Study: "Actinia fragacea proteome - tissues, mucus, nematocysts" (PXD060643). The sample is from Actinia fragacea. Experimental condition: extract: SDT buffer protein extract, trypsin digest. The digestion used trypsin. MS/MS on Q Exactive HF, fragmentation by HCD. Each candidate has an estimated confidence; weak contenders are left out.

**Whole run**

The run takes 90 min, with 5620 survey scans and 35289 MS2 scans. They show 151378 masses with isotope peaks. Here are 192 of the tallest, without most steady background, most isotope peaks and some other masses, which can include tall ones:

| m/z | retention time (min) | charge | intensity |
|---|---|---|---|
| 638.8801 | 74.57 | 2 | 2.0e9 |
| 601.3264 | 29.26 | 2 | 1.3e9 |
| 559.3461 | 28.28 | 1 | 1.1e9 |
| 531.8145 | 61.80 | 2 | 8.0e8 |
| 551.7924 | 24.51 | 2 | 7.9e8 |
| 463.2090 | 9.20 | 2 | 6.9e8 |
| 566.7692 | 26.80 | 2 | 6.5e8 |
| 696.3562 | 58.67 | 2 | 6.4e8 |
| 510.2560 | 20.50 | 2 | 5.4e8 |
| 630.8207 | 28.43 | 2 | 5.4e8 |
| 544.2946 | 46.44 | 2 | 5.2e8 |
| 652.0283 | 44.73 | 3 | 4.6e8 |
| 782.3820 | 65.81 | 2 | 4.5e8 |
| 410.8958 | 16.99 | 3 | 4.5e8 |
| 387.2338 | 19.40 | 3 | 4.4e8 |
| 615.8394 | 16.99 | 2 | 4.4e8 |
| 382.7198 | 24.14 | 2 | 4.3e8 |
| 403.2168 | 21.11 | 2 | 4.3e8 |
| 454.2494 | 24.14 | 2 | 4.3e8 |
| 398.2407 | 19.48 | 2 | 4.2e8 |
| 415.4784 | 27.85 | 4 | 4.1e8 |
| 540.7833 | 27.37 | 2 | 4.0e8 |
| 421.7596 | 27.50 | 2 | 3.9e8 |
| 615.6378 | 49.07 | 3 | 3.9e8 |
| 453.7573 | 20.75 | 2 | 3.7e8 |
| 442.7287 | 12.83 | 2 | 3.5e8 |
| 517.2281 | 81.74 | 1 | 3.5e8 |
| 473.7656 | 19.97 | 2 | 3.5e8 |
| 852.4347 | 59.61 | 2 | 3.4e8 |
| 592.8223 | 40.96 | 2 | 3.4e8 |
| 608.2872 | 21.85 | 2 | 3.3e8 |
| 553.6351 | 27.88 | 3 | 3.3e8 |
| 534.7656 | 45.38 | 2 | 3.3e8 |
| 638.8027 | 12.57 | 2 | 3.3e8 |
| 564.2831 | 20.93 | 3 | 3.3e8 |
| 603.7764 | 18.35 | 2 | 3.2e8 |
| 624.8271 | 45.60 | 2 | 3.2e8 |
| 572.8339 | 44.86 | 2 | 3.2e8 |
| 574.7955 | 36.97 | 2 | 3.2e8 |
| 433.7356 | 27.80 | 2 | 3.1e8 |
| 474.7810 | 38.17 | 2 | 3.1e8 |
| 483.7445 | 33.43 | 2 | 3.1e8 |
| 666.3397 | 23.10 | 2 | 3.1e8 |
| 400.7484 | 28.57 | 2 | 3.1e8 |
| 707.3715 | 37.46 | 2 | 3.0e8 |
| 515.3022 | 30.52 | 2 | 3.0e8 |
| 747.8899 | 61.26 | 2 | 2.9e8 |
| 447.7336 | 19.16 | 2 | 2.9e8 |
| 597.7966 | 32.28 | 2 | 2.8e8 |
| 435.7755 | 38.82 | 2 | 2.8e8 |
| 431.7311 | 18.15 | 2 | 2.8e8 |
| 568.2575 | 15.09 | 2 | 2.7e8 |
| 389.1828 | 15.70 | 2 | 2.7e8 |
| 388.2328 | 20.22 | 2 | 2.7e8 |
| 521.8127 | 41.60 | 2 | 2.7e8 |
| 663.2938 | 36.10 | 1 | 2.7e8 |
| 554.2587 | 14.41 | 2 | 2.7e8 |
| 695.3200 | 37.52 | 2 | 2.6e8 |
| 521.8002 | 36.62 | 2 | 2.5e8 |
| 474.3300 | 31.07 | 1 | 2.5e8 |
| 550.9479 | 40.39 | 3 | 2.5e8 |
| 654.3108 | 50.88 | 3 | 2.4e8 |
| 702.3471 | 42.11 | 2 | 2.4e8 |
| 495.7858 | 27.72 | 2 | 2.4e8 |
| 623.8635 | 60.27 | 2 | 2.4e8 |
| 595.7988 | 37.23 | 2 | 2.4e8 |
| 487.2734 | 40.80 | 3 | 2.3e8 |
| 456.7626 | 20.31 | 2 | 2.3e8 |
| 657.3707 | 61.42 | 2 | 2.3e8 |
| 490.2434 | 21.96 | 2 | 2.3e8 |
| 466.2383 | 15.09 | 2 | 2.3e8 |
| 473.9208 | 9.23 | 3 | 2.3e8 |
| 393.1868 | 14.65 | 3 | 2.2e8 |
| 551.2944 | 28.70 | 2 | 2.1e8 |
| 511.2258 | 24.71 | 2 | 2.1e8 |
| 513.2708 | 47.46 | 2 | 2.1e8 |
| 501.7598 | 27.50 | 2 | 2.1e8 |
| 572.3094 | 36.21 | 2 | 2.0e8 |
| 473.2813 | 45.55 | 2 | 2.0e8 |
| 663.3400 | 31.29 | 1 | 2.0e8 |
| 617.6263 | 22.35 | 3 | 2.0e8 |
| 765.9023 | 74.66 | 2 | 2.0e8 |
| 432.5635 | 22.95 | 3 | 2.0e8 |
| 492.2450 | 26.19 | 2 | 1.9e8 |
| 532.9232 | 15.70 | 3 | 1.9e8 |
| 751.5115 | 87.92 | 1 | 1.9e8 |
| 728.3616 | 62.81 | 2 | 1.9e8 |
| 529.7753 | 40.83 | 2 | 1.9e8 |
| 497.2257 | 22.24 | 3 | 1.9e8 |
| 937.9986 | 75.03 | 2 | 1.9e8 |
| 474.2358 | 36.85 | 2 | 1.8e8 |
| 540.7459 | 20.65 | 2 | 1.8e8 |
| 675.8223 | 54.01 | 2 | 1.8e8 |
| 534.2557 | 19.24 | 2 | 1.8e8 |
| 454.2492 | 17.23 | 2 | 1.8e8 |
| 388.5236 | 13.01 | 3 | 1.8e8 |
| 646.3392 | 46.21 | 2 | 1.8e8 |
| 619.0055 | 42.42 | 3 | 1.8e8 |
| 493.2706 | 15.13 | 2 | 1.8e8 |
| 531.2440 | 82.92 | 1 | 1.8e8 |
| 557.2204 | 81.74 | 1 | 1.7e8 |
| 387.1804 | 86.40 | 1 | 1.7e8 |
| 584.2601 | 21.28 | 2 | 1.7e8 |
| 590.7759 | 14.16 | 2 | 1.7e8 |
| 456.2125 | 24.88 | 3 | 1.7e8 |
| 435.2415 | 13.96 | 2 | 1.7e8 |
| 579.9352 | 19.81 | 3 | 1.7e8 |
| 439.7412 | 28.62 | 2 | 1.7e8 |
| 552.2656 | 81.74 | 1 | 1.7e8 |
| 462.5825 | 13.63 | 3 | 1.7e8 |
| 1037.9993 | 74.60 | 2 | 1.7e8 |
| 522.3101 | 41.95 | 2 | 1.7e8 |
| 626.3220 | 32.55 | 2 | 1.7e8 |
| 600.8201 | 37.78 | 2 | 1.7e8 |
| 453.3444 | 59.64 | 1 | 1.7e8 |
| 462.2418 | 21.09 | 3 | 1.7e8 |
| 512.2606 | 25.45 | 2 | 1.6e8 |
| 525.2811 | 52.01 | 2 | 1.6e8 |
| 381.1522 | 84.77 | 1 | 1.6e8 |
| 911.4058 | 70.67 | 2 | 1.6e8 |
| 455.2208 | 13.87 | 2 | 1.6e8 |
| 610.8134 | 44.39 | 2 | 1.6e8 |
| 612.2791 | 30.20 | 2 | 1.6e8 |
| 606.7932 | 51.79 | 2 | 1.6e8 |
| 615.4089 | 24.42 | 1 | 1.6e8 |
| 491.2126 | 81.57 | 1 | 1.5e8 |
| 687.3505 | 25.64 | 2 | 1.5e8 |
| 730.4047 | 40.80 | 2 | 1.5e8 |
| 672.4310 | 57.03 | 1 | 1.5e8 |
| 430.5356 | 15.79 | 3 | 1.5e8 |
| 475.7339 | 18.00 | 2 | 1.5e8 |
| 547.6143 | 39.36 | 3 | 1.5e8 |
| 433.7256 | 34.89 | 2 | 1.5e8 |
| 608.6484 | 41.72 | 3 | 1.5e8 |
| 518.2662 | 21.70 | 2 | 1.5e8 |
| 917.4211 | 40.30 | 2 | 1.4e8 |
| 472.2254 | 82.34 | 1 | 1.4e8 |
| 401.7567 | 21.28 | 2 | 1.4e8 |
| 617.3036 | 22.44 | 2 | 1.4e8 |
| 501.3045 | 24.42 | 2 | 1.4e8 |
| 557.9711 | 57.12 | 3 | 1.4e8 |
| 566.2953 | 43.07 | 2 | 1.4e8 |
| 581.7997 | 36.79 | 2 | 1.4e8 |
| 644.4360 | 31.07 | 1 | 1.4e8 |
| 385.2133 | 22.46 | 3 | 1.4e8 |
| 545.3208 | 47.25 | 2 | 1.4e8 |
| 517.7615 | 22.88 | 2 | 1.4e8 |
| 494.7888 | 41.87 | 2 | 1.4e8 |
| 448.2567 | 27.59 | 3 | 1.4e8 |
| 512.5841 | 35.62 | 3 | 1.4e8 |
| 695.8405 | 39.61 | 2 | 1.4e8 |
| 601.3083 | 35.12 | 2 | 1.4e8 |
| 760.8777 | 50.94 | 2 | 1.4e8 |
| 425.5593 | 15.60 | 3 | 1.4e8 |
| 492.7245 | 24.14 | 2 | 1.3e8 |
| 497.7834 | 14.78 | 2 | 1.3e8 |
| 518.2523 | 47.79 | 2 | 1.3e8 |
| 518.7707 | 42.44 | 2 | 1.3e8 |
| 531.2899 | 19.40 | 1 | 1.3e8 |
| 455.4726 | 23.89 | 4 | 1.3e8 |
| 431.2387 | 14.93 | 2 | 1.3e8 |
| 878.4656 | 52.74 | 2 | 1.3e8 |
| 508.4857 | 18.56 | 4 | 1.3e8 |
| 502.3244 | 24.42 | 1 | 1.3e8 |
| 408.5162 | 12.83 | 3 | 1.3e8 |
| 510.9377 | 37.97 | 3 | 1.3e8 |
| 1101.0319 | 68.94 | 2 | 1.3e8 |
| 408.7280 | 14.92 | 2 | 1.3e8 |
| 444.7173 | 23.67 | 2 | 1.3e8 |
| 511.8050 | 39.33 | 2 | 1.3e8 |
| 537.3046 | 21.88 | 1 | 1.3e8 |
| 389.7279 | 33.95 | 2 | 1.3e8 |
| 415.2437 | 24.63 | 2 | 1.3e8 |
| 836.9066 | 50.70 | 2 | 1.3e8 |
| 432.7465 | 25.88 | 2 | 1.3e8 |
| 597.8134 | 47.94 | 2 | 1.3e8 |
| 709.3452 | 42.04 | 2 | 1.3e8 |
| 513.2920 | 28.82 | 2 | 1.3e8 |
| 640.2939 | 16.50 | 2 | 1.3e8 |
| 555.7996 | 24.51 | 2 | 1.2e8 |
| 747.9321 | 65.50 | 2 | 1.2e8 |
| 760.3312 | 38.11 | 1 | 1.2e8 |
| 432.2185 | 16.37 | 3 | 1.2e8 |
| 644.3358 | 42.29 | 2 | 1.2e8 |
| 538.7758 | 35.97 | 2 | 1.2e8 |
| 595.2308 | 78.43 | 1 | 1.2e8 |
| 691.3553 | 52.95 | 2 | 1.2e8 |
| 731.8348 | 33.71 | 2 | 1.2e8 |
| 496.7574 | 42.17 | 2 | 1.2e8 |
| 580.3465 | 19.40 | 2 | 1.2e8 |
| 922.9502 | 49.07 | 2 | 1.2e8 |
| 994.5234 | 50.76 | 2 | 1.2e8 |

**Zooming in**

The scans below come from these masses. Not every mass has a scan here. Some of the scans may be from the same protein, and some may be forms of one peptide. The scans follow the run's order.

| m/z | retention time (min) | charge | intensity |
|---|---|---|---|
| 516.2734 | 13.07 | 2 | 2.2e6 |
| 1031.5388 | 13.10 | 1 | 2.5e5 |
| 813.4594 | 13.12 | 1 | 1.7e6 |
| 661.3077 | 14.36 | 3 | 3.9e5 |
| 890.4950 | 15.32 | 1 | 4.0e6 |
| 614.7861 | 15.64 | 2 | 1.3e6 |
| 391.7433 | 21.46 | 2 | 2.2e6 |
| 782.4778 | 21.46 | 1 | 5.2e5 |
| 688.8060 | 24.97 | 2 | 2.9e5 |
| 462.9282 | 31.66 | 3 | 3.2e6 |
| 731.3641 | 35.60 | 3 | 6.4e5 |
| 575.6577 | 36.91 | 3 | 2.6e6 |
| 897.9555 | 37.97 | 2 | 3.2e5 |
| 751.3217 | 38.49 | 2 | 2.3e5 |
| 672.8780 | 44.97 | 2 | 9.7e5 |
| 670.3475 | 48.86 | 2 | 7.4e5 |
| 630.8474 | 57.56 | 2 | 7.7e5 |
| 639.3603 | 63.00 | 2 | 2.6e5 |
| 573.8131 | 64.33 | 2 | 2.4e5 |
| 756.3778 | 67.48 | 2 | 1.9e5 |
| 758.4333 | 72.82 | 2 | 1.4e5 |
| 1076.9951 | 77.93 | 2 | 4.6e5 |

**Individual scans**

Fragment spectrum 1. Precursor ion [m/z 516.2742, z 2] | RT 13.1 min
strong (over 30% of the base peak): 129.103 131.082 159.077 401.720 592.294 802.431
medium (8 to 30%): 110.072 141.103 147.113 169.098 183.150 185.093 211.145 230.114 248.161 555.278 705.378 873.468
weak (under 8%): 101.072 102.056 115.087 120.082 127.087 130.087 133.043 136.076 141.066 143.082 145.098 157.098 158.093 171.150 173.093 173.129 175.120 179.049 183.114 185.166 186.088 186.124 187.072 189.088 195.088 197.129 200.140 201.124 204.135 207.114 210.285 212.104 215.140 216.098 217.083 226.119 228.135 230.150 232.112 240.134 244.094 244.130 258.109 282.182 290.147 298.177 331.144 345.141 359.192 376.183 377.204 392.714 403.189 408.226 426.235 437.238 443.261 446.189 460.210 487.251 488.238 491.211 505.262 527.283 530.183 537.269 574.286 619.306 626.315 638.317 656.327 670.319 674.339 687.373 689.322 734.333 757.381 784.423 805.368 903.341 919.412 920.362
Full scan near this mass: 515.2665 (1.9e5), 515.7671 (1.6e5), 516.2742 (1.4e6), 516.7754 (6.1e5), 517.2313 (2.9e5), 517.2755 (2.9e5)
Ions assigned: 147.113 y1 +K, 248.161 y2 +T, 377.204 y3 +E, 505.262 y4 +Q, 592.294 y5 +S, 705.378 y6 +L, 802.431 y7 +P, 401.720 y7(2+), 873.468 y8 +A, 437.238 y8(2+), 159.077 b2 +SA, 230.114 b3 +A, 527.283 b6 +PLS, 129.103 y1-H2O, 130.087 y1-NH3, 230.150 y2-H2O, 359.192 y3-H2O, 487.251 y4-H2O, 488.238 y4-NH3, 574.286 y5-H2O, 687.373 y6-H2O, 784.423 y7-H2O, 392.714 y7-H2O(2+), 141.066 b2-H2O, 212.104 b3-H2O, 638.317 b7-NH3, 131.082 a2, 115.087 int AA-CO, 141.103 int AP-CO, 143.082 int AA, 169.098 int AP, 173.129 int LS-CO, 183.114 int LS-H2O, 183.150 int PL-CO, 201.124 int LS, 211.145 int PL, 216.098 int SQ, 240.134 int AAP, 258.109 int QE, 282.182 int APL, 298.177 int PLS, 345.141 int SQE, 426.235 int PLSQ, 446.189 int SQET, 555.278 int PLSQE, 656.327 int PLSQET, 101.072 immonium Q, 102.056 immonium E
Best hit: SAAPLSQETK, confident

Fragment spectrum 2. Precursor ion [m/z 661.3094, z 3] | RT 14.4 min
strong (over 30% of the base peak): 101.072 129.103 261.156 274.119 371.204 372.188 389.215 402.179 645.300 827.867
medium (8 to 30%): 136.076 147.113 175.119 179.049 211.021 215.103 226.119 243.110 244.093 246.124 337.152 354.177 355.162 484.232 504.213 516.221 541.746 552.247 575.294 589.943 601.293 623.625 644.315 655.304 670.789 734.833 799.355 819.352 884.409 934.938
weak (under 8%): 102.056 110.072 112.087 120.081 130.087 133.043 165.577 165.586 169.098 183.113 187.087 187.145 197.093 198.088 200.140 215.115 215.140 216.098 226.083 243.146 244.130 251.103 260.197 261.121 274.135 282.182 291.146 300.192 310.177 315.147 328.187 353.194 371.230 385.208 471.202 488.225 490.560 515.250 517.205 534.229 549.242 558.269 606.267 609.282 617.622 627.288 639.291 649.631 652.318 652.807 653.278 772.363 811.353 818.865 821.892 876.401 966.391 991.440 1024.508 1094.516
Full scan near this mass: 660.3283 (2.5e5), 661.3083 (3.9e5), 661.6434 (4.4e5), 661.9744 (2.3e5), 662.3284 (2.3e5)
Ions assigned: 175.119 y1 +R, 811.353 y9, 484.232 y10(2+) +R, 541.746 y11(2+) +D, 606.267 y12(2+) +E, 670.789 y13(2+) +E, 734.833 y14(2+) +K, 799.355 y15(2+) +E, 827.867 y16(2+) +G, 552.247 y16(3+), 884.409 y17(2+) +L, 589.943 y17(3+), 934.938 y18(2+) +T, 623.625 y18(3+), 215.103 b2 +(+42.01)-AT, 328.187 b3 +L, 385.208 b4 +G, 818.865 y16-H2O(2+), 819.352 y16-NH3(2+), 197.093 b2-H2O, 310.177 b3-H2O, 300.192 a3, 655.304 prec-H2O(3+), 102.056 immonium E, 112.087 immonium R-NH3
Best hit: (+42.01)-ATLGEKEEDRGSSSSSGSR, confident

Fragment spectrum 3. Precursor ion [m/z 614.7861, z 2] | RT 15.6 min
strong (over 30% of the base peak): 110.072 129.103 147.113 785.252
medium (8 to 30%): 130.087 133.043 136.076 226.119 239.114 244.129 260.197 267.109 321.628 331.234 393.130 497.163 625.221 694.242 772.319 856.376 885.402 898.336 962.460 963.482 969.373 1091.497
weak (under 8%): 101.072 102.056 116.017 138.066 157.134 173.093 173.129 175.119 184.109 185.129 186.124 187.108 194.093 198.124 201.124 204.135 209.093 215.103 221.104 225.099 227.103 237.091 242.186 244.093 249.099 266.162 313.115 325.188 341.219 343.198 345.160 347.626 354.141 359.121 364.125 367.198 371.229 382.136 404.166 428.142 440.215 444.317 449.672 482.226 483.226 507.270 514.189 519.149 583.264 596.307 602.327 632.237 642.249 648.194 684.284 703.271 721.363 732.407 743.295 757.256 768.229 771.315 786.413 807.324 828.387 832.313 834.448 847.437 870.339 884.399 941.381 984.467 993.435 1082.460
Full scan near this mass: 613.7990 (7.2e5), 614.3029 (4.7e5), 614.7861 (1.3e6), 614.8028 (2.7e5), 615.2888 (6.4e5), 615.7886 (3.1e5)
Ions assigned: 147.113 y1 +K, 260.197 y2 +I, 331.234 y3 +A, 444.317 y4 +I, 732.407 y6 +QC(+57.02), 847.437 y7 +D, 962.460 y8 +D, 1091.497 y9 +E, 267.109 b2 +HE, 382.136 b3 +D, 497.163 b4 +D, 625.221 b5 +Q, 313.115 b5(2+), 785.252 b6 +C(+57.02), 393.130 b6(2+), 898.336 b7 +I, 449.672 b7(2+), 969.373 b8 +A, 1082.460 b9 +I, 129.103 y1-H2O, 130.087 y1-NH3, 242.186 y2-H2O, 249.099 b2-H2O, 364.125 b3-H2O, 768.229 b6-NH3, 239.114 a2, 354.141 a3, 757.256 a6, 870.339 a7, 941.381 a8, 157.134 int IA-CO, 185.129 int IA, 244.093 int DQ, 345.160 int C(+57.02)IA, 359.121 int DDQ, 519.149 int DDQC(+57.02), 101.072 immonium Q, 102.056 immonium E, 110.072 immonium H, 133.043 immonium C(cam)
Best hit: HEDDQC(+57.02)IAIK, confident

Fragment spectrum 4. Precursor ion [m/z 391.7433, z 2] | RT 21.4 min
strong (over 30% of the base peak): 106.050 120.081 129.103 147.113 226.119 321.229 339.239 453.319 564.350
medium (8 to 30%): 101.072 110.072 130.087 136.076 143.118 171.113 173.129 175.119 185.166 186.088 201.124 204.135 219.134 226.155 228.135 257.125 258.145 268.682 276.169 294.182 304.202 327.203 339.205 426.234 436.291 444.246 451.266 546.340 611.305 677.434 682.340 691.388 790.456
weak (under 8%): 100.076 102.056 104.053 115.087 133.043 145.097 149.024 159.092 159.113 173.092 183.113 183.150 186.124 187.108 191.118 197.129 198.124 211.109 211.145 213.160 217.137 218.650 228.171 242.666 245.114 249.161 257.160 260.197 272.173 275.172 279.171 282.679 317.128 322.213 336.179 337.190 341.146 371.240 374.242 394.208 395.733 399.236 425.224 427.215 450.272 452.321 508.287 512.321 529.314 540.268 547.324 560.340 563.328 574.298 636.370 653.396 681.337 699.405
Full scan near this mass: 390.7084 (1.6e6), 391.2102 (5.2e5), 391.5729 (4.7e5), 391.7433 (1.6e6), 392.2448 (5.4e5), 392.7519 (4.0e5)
Ions assigned: 106.050 y1 +S, 219.134 y2 +L, 444.246 y4 +PQ, 226.155 b2 +KP, 339.239 b3 +I, 436.291 b4 +P, 218.650 b4(2+), 564.350 b5 +Q, 282.679 b5(2+), 677.434 b6 +L, 201.124 y2-H2O, 426.234 y4-H2O, 427.215 y4-NH3, 636.370 y6-H2O, 321.229 b3-H2O, 322.213 b3-NH3, 546.340 b5-H2O, 547.324 b5-NH3, 339.205 int IPQ, 101.072 immonium Q
Best hit: KPIPQLS, probable

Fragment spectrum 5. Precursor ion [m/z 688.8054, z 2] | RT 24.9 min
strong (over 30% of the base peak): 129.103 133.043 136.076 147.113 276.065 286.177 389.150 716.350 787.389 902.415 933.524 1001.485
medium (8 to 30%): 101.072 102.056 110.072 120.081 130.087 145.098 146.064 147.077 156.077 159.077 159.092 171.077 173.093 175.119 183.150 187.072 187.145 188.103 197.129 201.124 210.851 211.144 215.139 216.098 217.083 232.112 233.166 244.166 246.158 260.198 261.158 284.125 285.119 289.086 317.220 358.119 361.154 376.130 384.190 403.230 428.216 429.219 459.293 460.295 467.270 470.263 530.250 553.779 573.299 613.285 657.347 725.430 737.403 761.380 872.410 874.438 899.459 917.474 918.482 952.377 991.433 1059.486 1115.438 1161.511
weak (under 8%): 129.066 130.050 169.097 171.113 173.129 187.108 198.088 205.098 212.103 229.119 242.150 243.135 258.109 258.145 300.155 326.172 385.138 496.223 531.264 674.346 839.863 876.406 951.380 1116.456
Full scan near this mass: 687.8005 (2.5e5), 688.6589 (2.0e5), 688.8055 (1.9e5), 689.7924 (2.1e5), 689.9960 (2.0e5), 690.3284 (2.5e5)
Ions assigned: 175.119 y1 +R, 716.350 y6, 787.389 y7 +A, 902.415 y8 +D, 1001.485 y9 +V, 1161.511 y10 +C(+57.02), 216.098 b2 +NT, 376.130 b3 +C(+57.02), 198.088 b2-H2O, 358.119 b3-H2O, 188.103 a2, 284.125 int DAP, 361.154 int TC(+57.02)V, 133.043 immonium C(cam)
Best hit: NTC(+57.02)VDAPNC(+57.02)LGR, confident

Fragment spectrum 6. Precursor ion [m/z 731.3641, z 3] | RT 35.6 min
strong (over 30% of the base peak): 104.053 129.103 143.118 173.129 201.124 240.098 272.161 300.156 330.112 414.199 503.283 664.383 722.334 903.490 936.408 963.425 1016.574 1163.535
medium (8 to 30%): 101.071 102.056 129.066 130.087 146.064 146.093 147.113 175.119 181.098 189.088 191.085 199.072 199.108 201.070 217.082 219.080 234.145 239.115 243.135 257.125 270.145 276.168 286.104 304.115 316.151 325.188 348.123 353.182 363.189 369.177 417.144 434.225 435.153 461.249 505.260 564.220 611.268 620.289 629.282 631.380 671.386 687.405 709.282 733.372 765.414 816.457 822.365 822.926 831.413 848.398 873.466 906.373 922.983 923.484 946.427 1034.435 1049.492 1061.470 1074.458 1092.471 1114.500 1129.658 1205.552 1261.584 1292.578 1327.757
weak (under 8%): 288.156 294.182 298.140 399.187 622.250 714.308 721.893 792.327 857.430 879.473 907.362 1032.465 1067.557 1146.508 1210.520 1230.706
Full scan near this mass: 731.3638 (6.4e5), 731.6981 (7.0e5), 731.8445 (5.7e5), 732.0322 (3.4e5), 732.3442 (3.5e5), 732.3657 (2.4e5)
Ions assigned: 147.113 y1 +K, 503.283 y5, 631.380 y6 +K, 816.457 y8 +GQ, 903.490 y9 +S, 1016.574 y10 +I, 1129.658 y11 +I, 1230.706 y12 +T, 1327.757 y13 +P, 664.383 y13(2+), 721.893 y14(2+) +D, 765.414 y15(2+) +S, 822.926 y16(2+) +D, 879.473 y17(2+) +L, 922.983 y18(2+) +S, 219.080 b2 +MS, 348.123 b3 +E, 435.153 b4 +S, 129.103 y1-H2O, 130.087 y1-NH3, 201.070 b2-H2O, 330.112 b3-H2O, 417.144 b4-H2O, 191.085 a2, 286.104 int SES-H2O, 298.140 int SLD-H2O, 304.115 int SES, 316.151 int SLD, 101.071 immonium Q, 102.056 immonium E, 104.053 immonium M, 923.484 y18(2+) M+1
Best hit: MSESLDSDPTIISGQKPGTTK, confident

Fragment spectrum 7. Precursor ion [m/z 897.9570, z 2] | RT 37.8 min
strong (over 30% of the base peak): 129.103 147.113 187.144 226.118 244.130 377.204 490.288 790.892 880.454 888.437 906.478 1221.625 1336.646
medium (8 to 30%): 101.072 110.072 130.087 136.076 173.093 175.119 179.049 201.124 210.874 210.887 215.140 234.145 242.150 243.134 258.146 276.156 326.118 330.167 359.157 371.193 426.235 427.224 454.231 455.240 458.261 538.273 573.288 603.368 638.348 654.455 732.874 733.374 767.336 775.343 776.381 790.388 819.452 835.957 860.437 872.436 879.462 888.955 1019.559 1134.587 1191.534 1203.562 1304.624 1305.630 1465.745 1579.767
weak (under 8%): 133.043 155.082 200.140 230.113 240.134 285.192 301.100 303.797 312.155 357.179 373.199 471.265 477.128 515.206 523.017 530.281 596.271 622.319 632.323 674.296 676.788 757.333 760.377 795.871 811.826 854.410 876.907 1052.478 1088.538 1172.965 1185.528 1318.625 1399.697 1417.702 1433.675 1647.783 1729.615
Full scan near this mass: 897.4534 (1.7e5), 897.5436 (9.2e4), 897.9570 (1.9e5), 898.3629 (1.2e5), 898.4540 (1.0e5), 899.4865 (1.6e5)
Ions assigned: no assignments
Best hit: unassigned

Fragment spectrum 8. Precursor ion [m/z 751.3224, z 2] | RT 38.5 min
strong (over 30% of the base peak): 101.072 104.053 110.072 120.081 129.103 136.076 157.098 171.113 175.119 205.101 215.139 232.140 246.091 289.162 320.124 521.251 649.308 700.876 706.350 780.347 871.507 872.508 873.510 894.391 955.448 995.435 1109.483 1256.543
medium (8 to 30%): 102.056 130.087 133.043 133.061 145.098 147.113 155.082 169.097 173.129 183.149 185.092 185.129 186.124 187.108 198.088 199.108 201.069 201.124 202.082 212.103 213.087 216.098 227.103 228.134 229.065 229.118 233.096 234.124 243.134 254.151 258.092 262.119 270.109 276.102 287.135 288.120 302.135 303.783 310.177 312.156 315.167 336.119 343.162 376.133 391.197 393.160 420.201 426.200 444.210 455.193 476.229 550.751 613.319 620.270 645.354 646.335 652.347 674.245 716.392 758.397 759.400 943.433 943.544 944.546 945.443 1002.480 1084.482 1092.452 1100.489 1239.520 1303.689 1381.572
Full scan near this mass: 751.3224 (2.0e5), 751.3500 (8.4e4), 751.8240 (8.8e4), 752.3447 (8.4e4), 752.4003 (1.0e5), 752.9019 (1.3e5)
Ions assigned: 175.119 y1 +R, 232.140 y2 +G, 289.162 y3 +G, 420.201 y4 +M, 521.251 y5 +T, 649.308 y6 +Q, 780.347 y7 +M, 894.391 y8 +N, 995.435 y9 +T, 1109.483 y10 +N, 1256.543 y11 +F, 246.091 b2 +MN, 393.160 b3 +F, 1092.452 y10-NH3, 1239.520 y11-NH3, 620.270 y11-NH3(2+), 229.065 b2-NH3, 376.133 b3-NH3, 101.072 immonium Q, 104.053 immonium M, 120.081 immonium F
Best hit: MNFNTNMQTMGGR, confident

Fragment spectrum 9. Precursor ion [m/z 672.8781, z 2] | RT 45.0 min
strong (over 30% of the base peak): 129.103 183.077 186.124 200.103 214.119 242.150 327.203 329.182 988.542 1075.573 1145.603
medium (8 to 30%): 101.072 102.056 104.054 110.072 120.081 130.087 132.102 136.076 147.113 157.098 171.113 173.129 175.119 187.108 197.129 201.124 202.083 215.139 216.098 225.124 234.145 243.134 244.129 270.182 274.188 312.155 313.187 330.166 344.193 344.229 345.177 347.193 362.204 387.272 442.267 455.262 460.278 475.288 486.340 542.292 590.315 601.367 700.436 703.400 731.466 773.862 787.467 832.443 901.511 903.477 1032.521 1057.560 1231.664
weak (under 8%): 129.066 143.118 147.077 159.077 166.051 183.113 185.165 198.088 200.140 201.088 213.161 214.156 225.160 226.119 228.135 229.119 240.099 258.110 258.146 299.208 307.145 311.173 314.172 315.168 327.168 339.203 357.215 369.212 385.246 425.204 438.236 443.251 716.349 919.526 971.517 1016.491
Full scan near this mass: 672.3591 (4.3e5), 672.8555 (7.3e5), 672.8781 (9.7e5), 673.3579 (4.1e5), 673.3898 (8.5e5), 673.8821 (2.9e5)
Ions assigned: 175.119 y1 +R, 274.188 y2 +V, 387.272 y3 +I, 486.340 y4 +V, 601.367 y5 +D, 700.436 y6 +V, 787.467 y7 +S, 901.511 y8 +N, 988.542 y9 +S, 1075.573 y10 +S, 1231.664 y12 +GV, 171.113 b2 +LG, 270.182 b3 +V, 357.215 b4 +S, 971.517 y9-NH3, 1057.560 y10-H2O, 339.203 b4-H2O, 143.118 a2, 226.119 int GVS-H2O, 244.129 int GVS, 314.172 int VDV
Best hit: LGVSSNSVDVIVR, confident

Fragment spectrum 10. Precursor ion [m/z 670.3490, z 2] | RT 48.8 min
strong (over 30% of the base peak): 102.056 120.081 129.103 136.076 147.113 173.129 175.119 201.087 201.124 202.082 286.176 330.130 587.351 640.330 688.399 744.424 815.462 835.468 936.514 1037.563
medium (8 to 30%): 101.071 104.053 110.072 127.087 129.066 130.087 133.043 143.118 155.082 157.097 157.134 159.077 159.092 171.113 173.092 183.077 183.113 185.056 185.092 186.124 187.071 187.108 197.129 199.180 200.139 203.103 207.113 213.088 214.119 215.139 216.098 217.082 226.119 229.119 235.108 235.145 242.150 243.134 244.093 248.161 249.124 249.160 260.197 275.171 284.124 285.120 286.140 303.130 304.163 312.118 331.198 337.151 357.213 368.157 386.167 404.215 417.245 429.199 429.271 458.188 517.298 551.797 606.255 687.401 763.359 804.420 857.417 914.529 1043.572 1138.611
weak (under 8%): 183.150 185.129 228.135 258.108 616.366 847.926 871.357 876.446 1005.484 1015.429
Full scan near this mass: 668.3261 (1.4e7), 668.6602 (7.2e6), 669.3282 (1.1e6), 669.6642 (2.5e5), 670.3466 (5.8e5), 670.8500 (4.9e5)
Ions assigned: 175.119 y1 +R, 304.163 y2 +E, 417.245 y3 +L, 587.351 y5 +GL, 688.399 y6 +T, 835.468 y7 +F, 936.514 y8 +T, 1037.563 y9 +T, 1138.611 y10 +T, 202.082 b2 +SN, 303.130 b3 +T, 185.056 b2-NH3, 285.120 b3-H2O, 386.167 b4-H2O, 102.056 immonium E, 120.081 immonium F
Best hit: SNTTTFTGLLER, confident

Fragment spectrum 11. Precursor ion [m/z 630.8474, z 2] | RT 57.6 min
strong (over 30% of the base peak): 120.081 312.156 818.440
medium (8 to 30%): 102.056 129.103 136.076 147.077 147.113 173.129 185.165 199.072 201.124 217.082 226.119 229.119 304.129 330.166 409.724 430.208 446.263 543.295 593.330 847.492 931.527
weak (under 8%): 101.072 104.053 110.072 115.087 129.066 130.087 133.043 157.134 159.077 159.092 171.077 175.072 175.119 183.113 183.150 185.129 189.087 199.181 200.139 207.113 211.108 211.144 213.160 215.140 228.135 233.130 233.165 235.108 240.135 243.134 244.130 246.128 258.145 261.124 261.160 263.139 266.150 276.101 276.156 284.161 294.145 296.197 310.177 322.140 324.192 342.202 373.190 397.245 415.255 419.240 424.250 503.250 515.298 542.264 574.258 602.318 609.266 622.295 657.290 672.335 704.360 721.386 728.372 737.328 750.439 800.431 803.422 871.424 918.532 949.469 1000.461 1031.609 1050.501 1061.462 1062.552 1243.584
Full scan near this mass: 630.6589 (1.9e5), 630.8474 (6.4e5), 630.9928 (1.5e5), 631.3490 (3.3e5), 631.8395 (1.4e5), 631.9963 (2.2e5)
Ions assigned: 147.113 y1 +K, 276.156 y2 +E, 446.263 y4 +GI, 593.330 y5 +F, 721.386 y6 +Q, 818.440 y7 +P, 409.724 y7(2+), 931.527 y8 +I, 217.082 b2 +ES, 330.166 b3 +I, 129.103 y1-H2O, 130.087 y1-NH3, 258.145 y2-H2O, 704.360 y6-NH3, 800.431 y7-H2O, 199.072 b2-H2O, 312.156 b3-H2O, 102.056 a1, 189.087 a2, 173.129 int SI-CO, 183.113 int SI-H2O, 183.150 int IP-CO, 201.124 int SI, 211.144 int IP, 215.140 int IE-CO, 226.119 int PQ, 243.134 int IE, 373.190 int PQF, 430.208 int PQFG, 543.295 int PQFGI, 672.335 int PQFGIE, 101.072 immonium Q, 120.081 immonium F
Best hit: ESIIPQFGIEK, confident

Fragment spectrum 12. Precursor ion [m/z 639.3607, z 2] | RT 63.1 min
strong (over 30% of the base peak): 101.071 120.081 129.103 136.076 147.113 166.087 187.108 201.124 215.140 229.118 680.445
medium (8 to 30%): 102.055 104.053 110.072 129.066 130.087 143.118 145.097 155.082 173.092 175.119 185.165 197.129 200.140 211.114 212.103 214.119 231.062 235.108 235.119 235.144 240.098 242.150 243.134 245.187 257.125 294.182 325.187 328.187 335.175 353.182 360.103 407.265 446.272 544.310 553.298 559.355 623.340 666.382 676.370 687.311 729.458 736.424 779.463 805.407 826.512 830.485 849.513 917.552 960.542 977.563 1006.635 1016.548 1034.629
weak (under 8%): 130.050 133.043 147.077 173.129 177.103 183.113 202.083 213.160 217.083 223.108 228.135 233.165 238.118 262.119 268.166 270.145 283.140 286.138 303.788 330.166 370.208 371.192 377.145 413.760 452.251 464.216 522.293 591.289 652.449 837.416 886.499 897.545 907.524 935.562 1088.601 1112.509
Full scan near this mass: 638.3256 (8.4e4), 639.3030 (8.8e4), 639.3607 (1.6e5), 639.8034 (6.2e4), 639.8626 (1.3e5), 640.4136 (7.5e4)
Ions assigned: 147.113 y1 +K, 294.182 y2 +F, 407.265 y3 +L, 522.293 y4 +D, 623.340 y5 +T, 736.424 y6 +I, 849.513 y7 +L, 977.563 y8 +Q, 173.092 b2 +AT, 129.103 y1-H2O, 130.087 y1-NH3, 960.542 y8-NH3, 1088.601 y9-NH3, 544.310 y9-H2O(2+), 155.082 b2-H2O, 283.140 b3-H2O, 145.097 a2, 330.166 int ITD, 370.208 int QQL, 101.071 immonium Q, 120.081 immonium F
Best hit: ATQQLITDLFK, confident

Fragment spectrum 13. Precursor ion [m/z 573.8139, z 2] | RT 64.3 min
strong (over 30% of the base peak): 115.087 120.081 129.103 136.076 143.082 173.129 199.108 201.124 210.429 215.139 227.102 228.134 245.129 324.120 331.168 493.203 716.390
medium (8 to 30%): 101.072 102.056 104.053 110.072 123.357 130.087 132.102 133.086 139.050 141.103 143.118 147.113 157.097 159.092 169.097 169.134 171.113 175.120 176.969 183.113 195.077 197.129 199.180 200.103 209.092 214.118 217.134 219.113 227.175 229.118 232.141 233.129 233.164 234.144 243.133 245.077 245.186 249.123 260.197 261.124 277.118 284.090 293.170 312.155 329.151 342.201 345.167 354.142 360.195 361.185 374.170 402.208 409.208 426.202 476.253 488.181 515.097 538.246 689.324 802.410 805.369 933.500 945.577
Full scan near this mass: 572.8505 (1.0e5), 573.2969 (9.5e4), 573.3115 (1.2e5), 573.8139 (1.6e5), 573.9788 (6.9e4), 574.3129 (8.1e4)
Ions assigned: no assignments
Best hit: unknown

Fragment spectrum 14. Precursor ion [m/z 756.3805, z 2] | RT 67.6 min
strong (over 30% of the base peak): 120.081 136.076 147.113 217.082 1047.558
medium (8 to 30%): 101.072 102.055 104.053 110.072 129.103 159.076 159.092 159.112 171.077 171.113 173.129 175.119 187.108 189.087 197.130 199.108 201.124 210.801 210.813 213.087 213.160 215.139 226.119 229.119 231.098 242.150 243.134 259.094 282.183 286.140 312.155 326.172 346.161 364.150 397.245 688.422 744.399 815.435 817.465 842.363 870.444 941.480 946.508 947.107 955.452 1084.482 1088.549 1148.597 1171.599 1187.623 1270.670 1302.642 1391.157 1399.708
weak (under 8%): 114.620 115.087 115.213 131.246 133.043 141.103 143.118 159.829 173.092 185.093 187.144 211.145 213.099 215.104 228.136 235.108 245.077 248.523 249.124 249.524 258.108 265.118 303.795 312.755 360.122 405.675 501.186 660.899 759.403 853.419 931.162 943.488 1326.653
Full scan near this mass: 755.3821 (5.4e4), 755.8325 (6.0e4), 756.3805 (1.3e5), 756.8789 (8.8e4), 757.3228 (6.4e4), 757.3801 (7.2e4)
Ions assigned: 147.113 y1 +K, 688.422 y6, 817.465 y7 +E, 946.508 y8 +E, 1047.558 y9 +T, 1148.597 y10 +T, 217.082 b2 +TD, 364.150 b3 +F, 129.103 y1-H2O, 189.087 a2, 102.055 immonium E, 120.081 immonium F
Best hit: TDFTTEEVTDLLK, confident

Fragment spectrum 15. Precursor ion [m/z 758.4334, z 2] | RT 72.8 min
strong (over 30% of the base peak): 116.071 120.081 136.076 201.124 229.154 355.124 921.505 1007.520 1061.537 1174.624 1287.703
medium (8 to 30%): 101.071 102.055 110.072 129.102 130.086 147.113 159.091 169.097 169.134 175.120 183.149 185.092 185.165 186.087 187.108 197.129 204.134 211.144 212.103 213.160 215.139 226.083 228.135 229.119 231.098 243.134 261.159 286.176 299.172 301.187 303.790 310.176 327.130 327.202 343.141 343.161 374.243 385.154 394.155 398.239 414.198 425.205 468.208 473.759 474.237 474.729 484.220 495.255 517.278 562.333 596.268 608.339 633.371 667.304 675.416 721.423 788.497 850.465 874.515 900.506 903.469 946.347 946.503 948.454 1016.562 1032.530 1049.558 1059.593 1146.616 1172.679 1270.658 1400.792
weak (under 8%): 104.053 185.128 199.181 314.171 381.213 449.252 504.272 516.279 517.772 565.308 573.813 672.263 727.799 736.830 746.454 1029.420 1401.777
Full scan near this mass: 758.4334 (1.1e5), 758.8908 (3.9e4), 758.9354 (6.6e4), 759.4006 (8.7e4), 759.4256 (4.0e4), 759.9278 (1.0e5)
Ions assigned: 116.071 y1 +P, 229.154 y2 +I, 229.119 b2 +DI, 343.161 b3 +N, 414.198 b4 +A, 948.454 b9, 474.729 b9(2+), 1061.537 b10 +L, 1174.624 b11 +L, 1287.703 b12 +I, 1400.792 b13 +I, 211.144 y2-H2O, 788.497 y7-H2O, 596.268 b6-NH3, 201.124 a2, 299.172 int INA, 449.252 int PTHL, 562.333 int PTHLL, 675.416 int PTHLLI, 101.071 immonium Q, 110.072 immonium H
Best hit: DINAQAPTHLLIIP, confident

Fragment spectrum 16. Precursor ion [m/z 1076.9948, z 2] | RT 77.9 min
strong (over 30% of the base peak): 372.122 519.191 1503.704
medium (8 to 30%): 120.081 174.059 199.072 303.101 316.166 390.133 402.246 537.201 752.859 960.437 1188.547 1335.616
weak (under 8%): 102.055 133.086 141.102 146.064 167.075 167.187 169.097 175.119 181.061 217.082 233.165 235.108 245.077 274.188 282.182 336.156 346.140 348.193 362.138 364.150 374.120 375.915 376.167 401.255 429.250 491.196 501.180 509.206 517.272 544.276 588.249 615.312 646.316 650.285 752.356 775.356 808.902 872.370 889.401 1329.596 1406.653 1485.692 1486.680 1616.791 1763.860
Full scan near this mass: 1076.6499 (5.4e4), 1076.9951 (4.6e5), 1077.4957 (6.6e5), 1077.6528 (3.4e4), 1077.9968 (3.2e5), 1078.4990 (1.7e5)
Ions assigned: 175.119 y1 +R, 274.188 y2 +V, 402.246 y3 +Q, 517.272 y4 +D, 646.316 y5 +E, 775.356 y6 +E, 889.401 y7 +N, 960.437 y8 +A, 1188.547 y10 +ID, 1335.616 y11 +F, 1406.653 y12 +A, 1503.704 y13 +P, 752.356 y13(2+), 1616.791 y14 +L, 808.902 y14(2+), 1763.860 y15 +F, 174.059 b1 +(+42.01)-M, 303.101 b2 +E, 390.133 b3 +S, 537.201 b4 +F, 650.285 b5 +L, 872.370 y7-NH3, 1485.692 y13-H2O, 1486.680 y13-NH3, 372.122 b3-H2O, 519.191 b4-H2O, 146.064 a1, 362.138 a3, 509.206 a4, 141.102 int PA-CO, 169.097 int PA, 199.072 int ES-H2O, 217.082 int ES, 235.108 int SF, 245.077 int ED, 282.182 int LPA, 316.166 int PAF, 346.140 int ESF-H2O, 348.193 int SFL, 364.150 int ESF, 374.120 int EED, 429.250 int FLPA, 544.276 int PAFID, 615.312 int PAFIDA, 102.055 immonium E, 120.081 immonium F, 752.859 y13(2+) M+1
Best hit: (+42.01)-MESFLPAFIDANEEDQVR, confident

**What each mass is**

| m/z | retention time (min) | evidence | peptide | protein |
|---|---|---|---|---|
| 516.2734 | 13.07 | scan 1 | SAAPLSQETK | Nascent polypeptide-associated complex subunit alpha, muscle-specific form-like isoform X1 (A0A6P8H9N4) |
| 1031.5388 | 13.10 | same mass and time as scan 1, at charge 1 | SAAPLSQETK | Nascent polypeptide-associated complex subunit alpha, muscle-specific form-like isoform X1 (A0A6P8H9N4) |
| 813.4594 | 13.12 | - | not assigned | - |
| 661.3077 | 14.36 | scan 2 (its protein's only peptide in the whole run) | (+42.01)-ATLGEKEEDRGSSSSSGSR | Protein YIPF3 (A0A6P8IYV5) (rests on one peptide) |
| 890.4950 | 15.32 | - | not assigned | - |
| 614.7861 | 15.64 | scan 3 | HEDDQC(+57.02)IAIK | Histidine triad nucleotide-binding protein 1-like (A0A6P8IH83) |
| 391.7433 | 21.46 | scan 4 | KPIPQLS | Histidine triad nucleotide-binding protein 1-like (A0A6P8IH83) |
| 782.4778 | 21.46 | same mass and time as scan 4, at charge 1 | KPIPQLS | Histidine triad nucleotide-binding protein 1-like (A0A6P8IH83) |
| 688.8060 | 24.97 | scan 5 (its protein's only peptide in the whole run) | NTC(+57.02)VDAPNC(+57.02)LGR | Tenascin-like (A0A6P8HC40) (rests on one peptide) |
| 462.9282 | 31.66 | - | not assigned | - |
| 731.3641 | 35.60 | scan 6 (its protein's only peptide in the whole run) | MSESLDSDPTIISGQKPGTTK | Ras-related protein Rab-3-like (A0A6P8IC04) (rests on one peptide) |
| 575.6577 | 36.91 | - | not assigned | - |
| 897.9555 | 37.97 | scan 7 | not assigned | - |
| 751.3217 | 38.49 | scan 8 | MNFNTNMQTMGGR | Indole-3-acetaldehyde oxidase-like (A0A6P8HK99) |
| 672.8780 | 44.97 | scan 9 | LGVSSNSVDVIVR | Indole-3-acetaldehyde oxidase-like (A0A6P8HK99) |
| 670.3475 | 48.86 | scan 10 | SNTTTFTGLLER | Hepatocyte growth factor-regulated tyrosine kinase substrate (A0A6P8ID85) |
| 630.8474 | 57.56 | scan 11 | ESIIPQFGIEK | Hepatocyte growth factor-regulated tyrosine kinase substrate (A0A6P8ID85) |
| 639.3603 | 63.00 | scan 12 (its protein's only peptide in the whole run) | ATQQLITDLFK | Ubiquitin-conjugating enzyme E2 Q2-like (A0A6P8J3B0) (rests on one peptide) |
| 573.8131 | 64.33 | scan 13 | not assigned | - |
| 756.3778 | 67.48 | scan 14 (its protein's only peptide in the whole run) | TDFTTEEVTDLLK | Protein OS-9-like (A0A6P8I8W2) (rests on one peptide) |
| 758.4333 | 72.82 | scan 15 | DINAQAPTHLLIIP | Histidine triad nucleotide-binding protein 1-like (A0A6P8IH83) |
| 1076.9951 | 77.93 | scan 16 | (+42.01)-MESFLPAFIDANEEDQVR | Eukaryotic translation initiation factor 3 subunit M (A0A6P8IRN8) |

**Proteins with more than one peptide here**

- Scans 3, 4 and 15: 3 peptides of Histidine triad nucleotide-binding protein 1-like (LOC116301312, A0A6P8IH83, Actinia tenebrosa). These scans cover residues 22-45 and 47-53 of its 115 residues.
- Scans 8 and 9: 2 peptides of Indole-3-acetaldehyde oxidase-like (LOC116293509, A0A6P8HK99, Actinia tenebrosa). These scans cover residues 769-781 and 816-828 of its 1249 residues.
- Scans 10 and 11: 2 peptides of Hepatocyte growth factor-regulated tyrosine kinase substrate (LOC116299512, A0A6P8ID85, Actinia tenebrosa). These scans cover residues 5-16 and 198-208 of its 897 residues.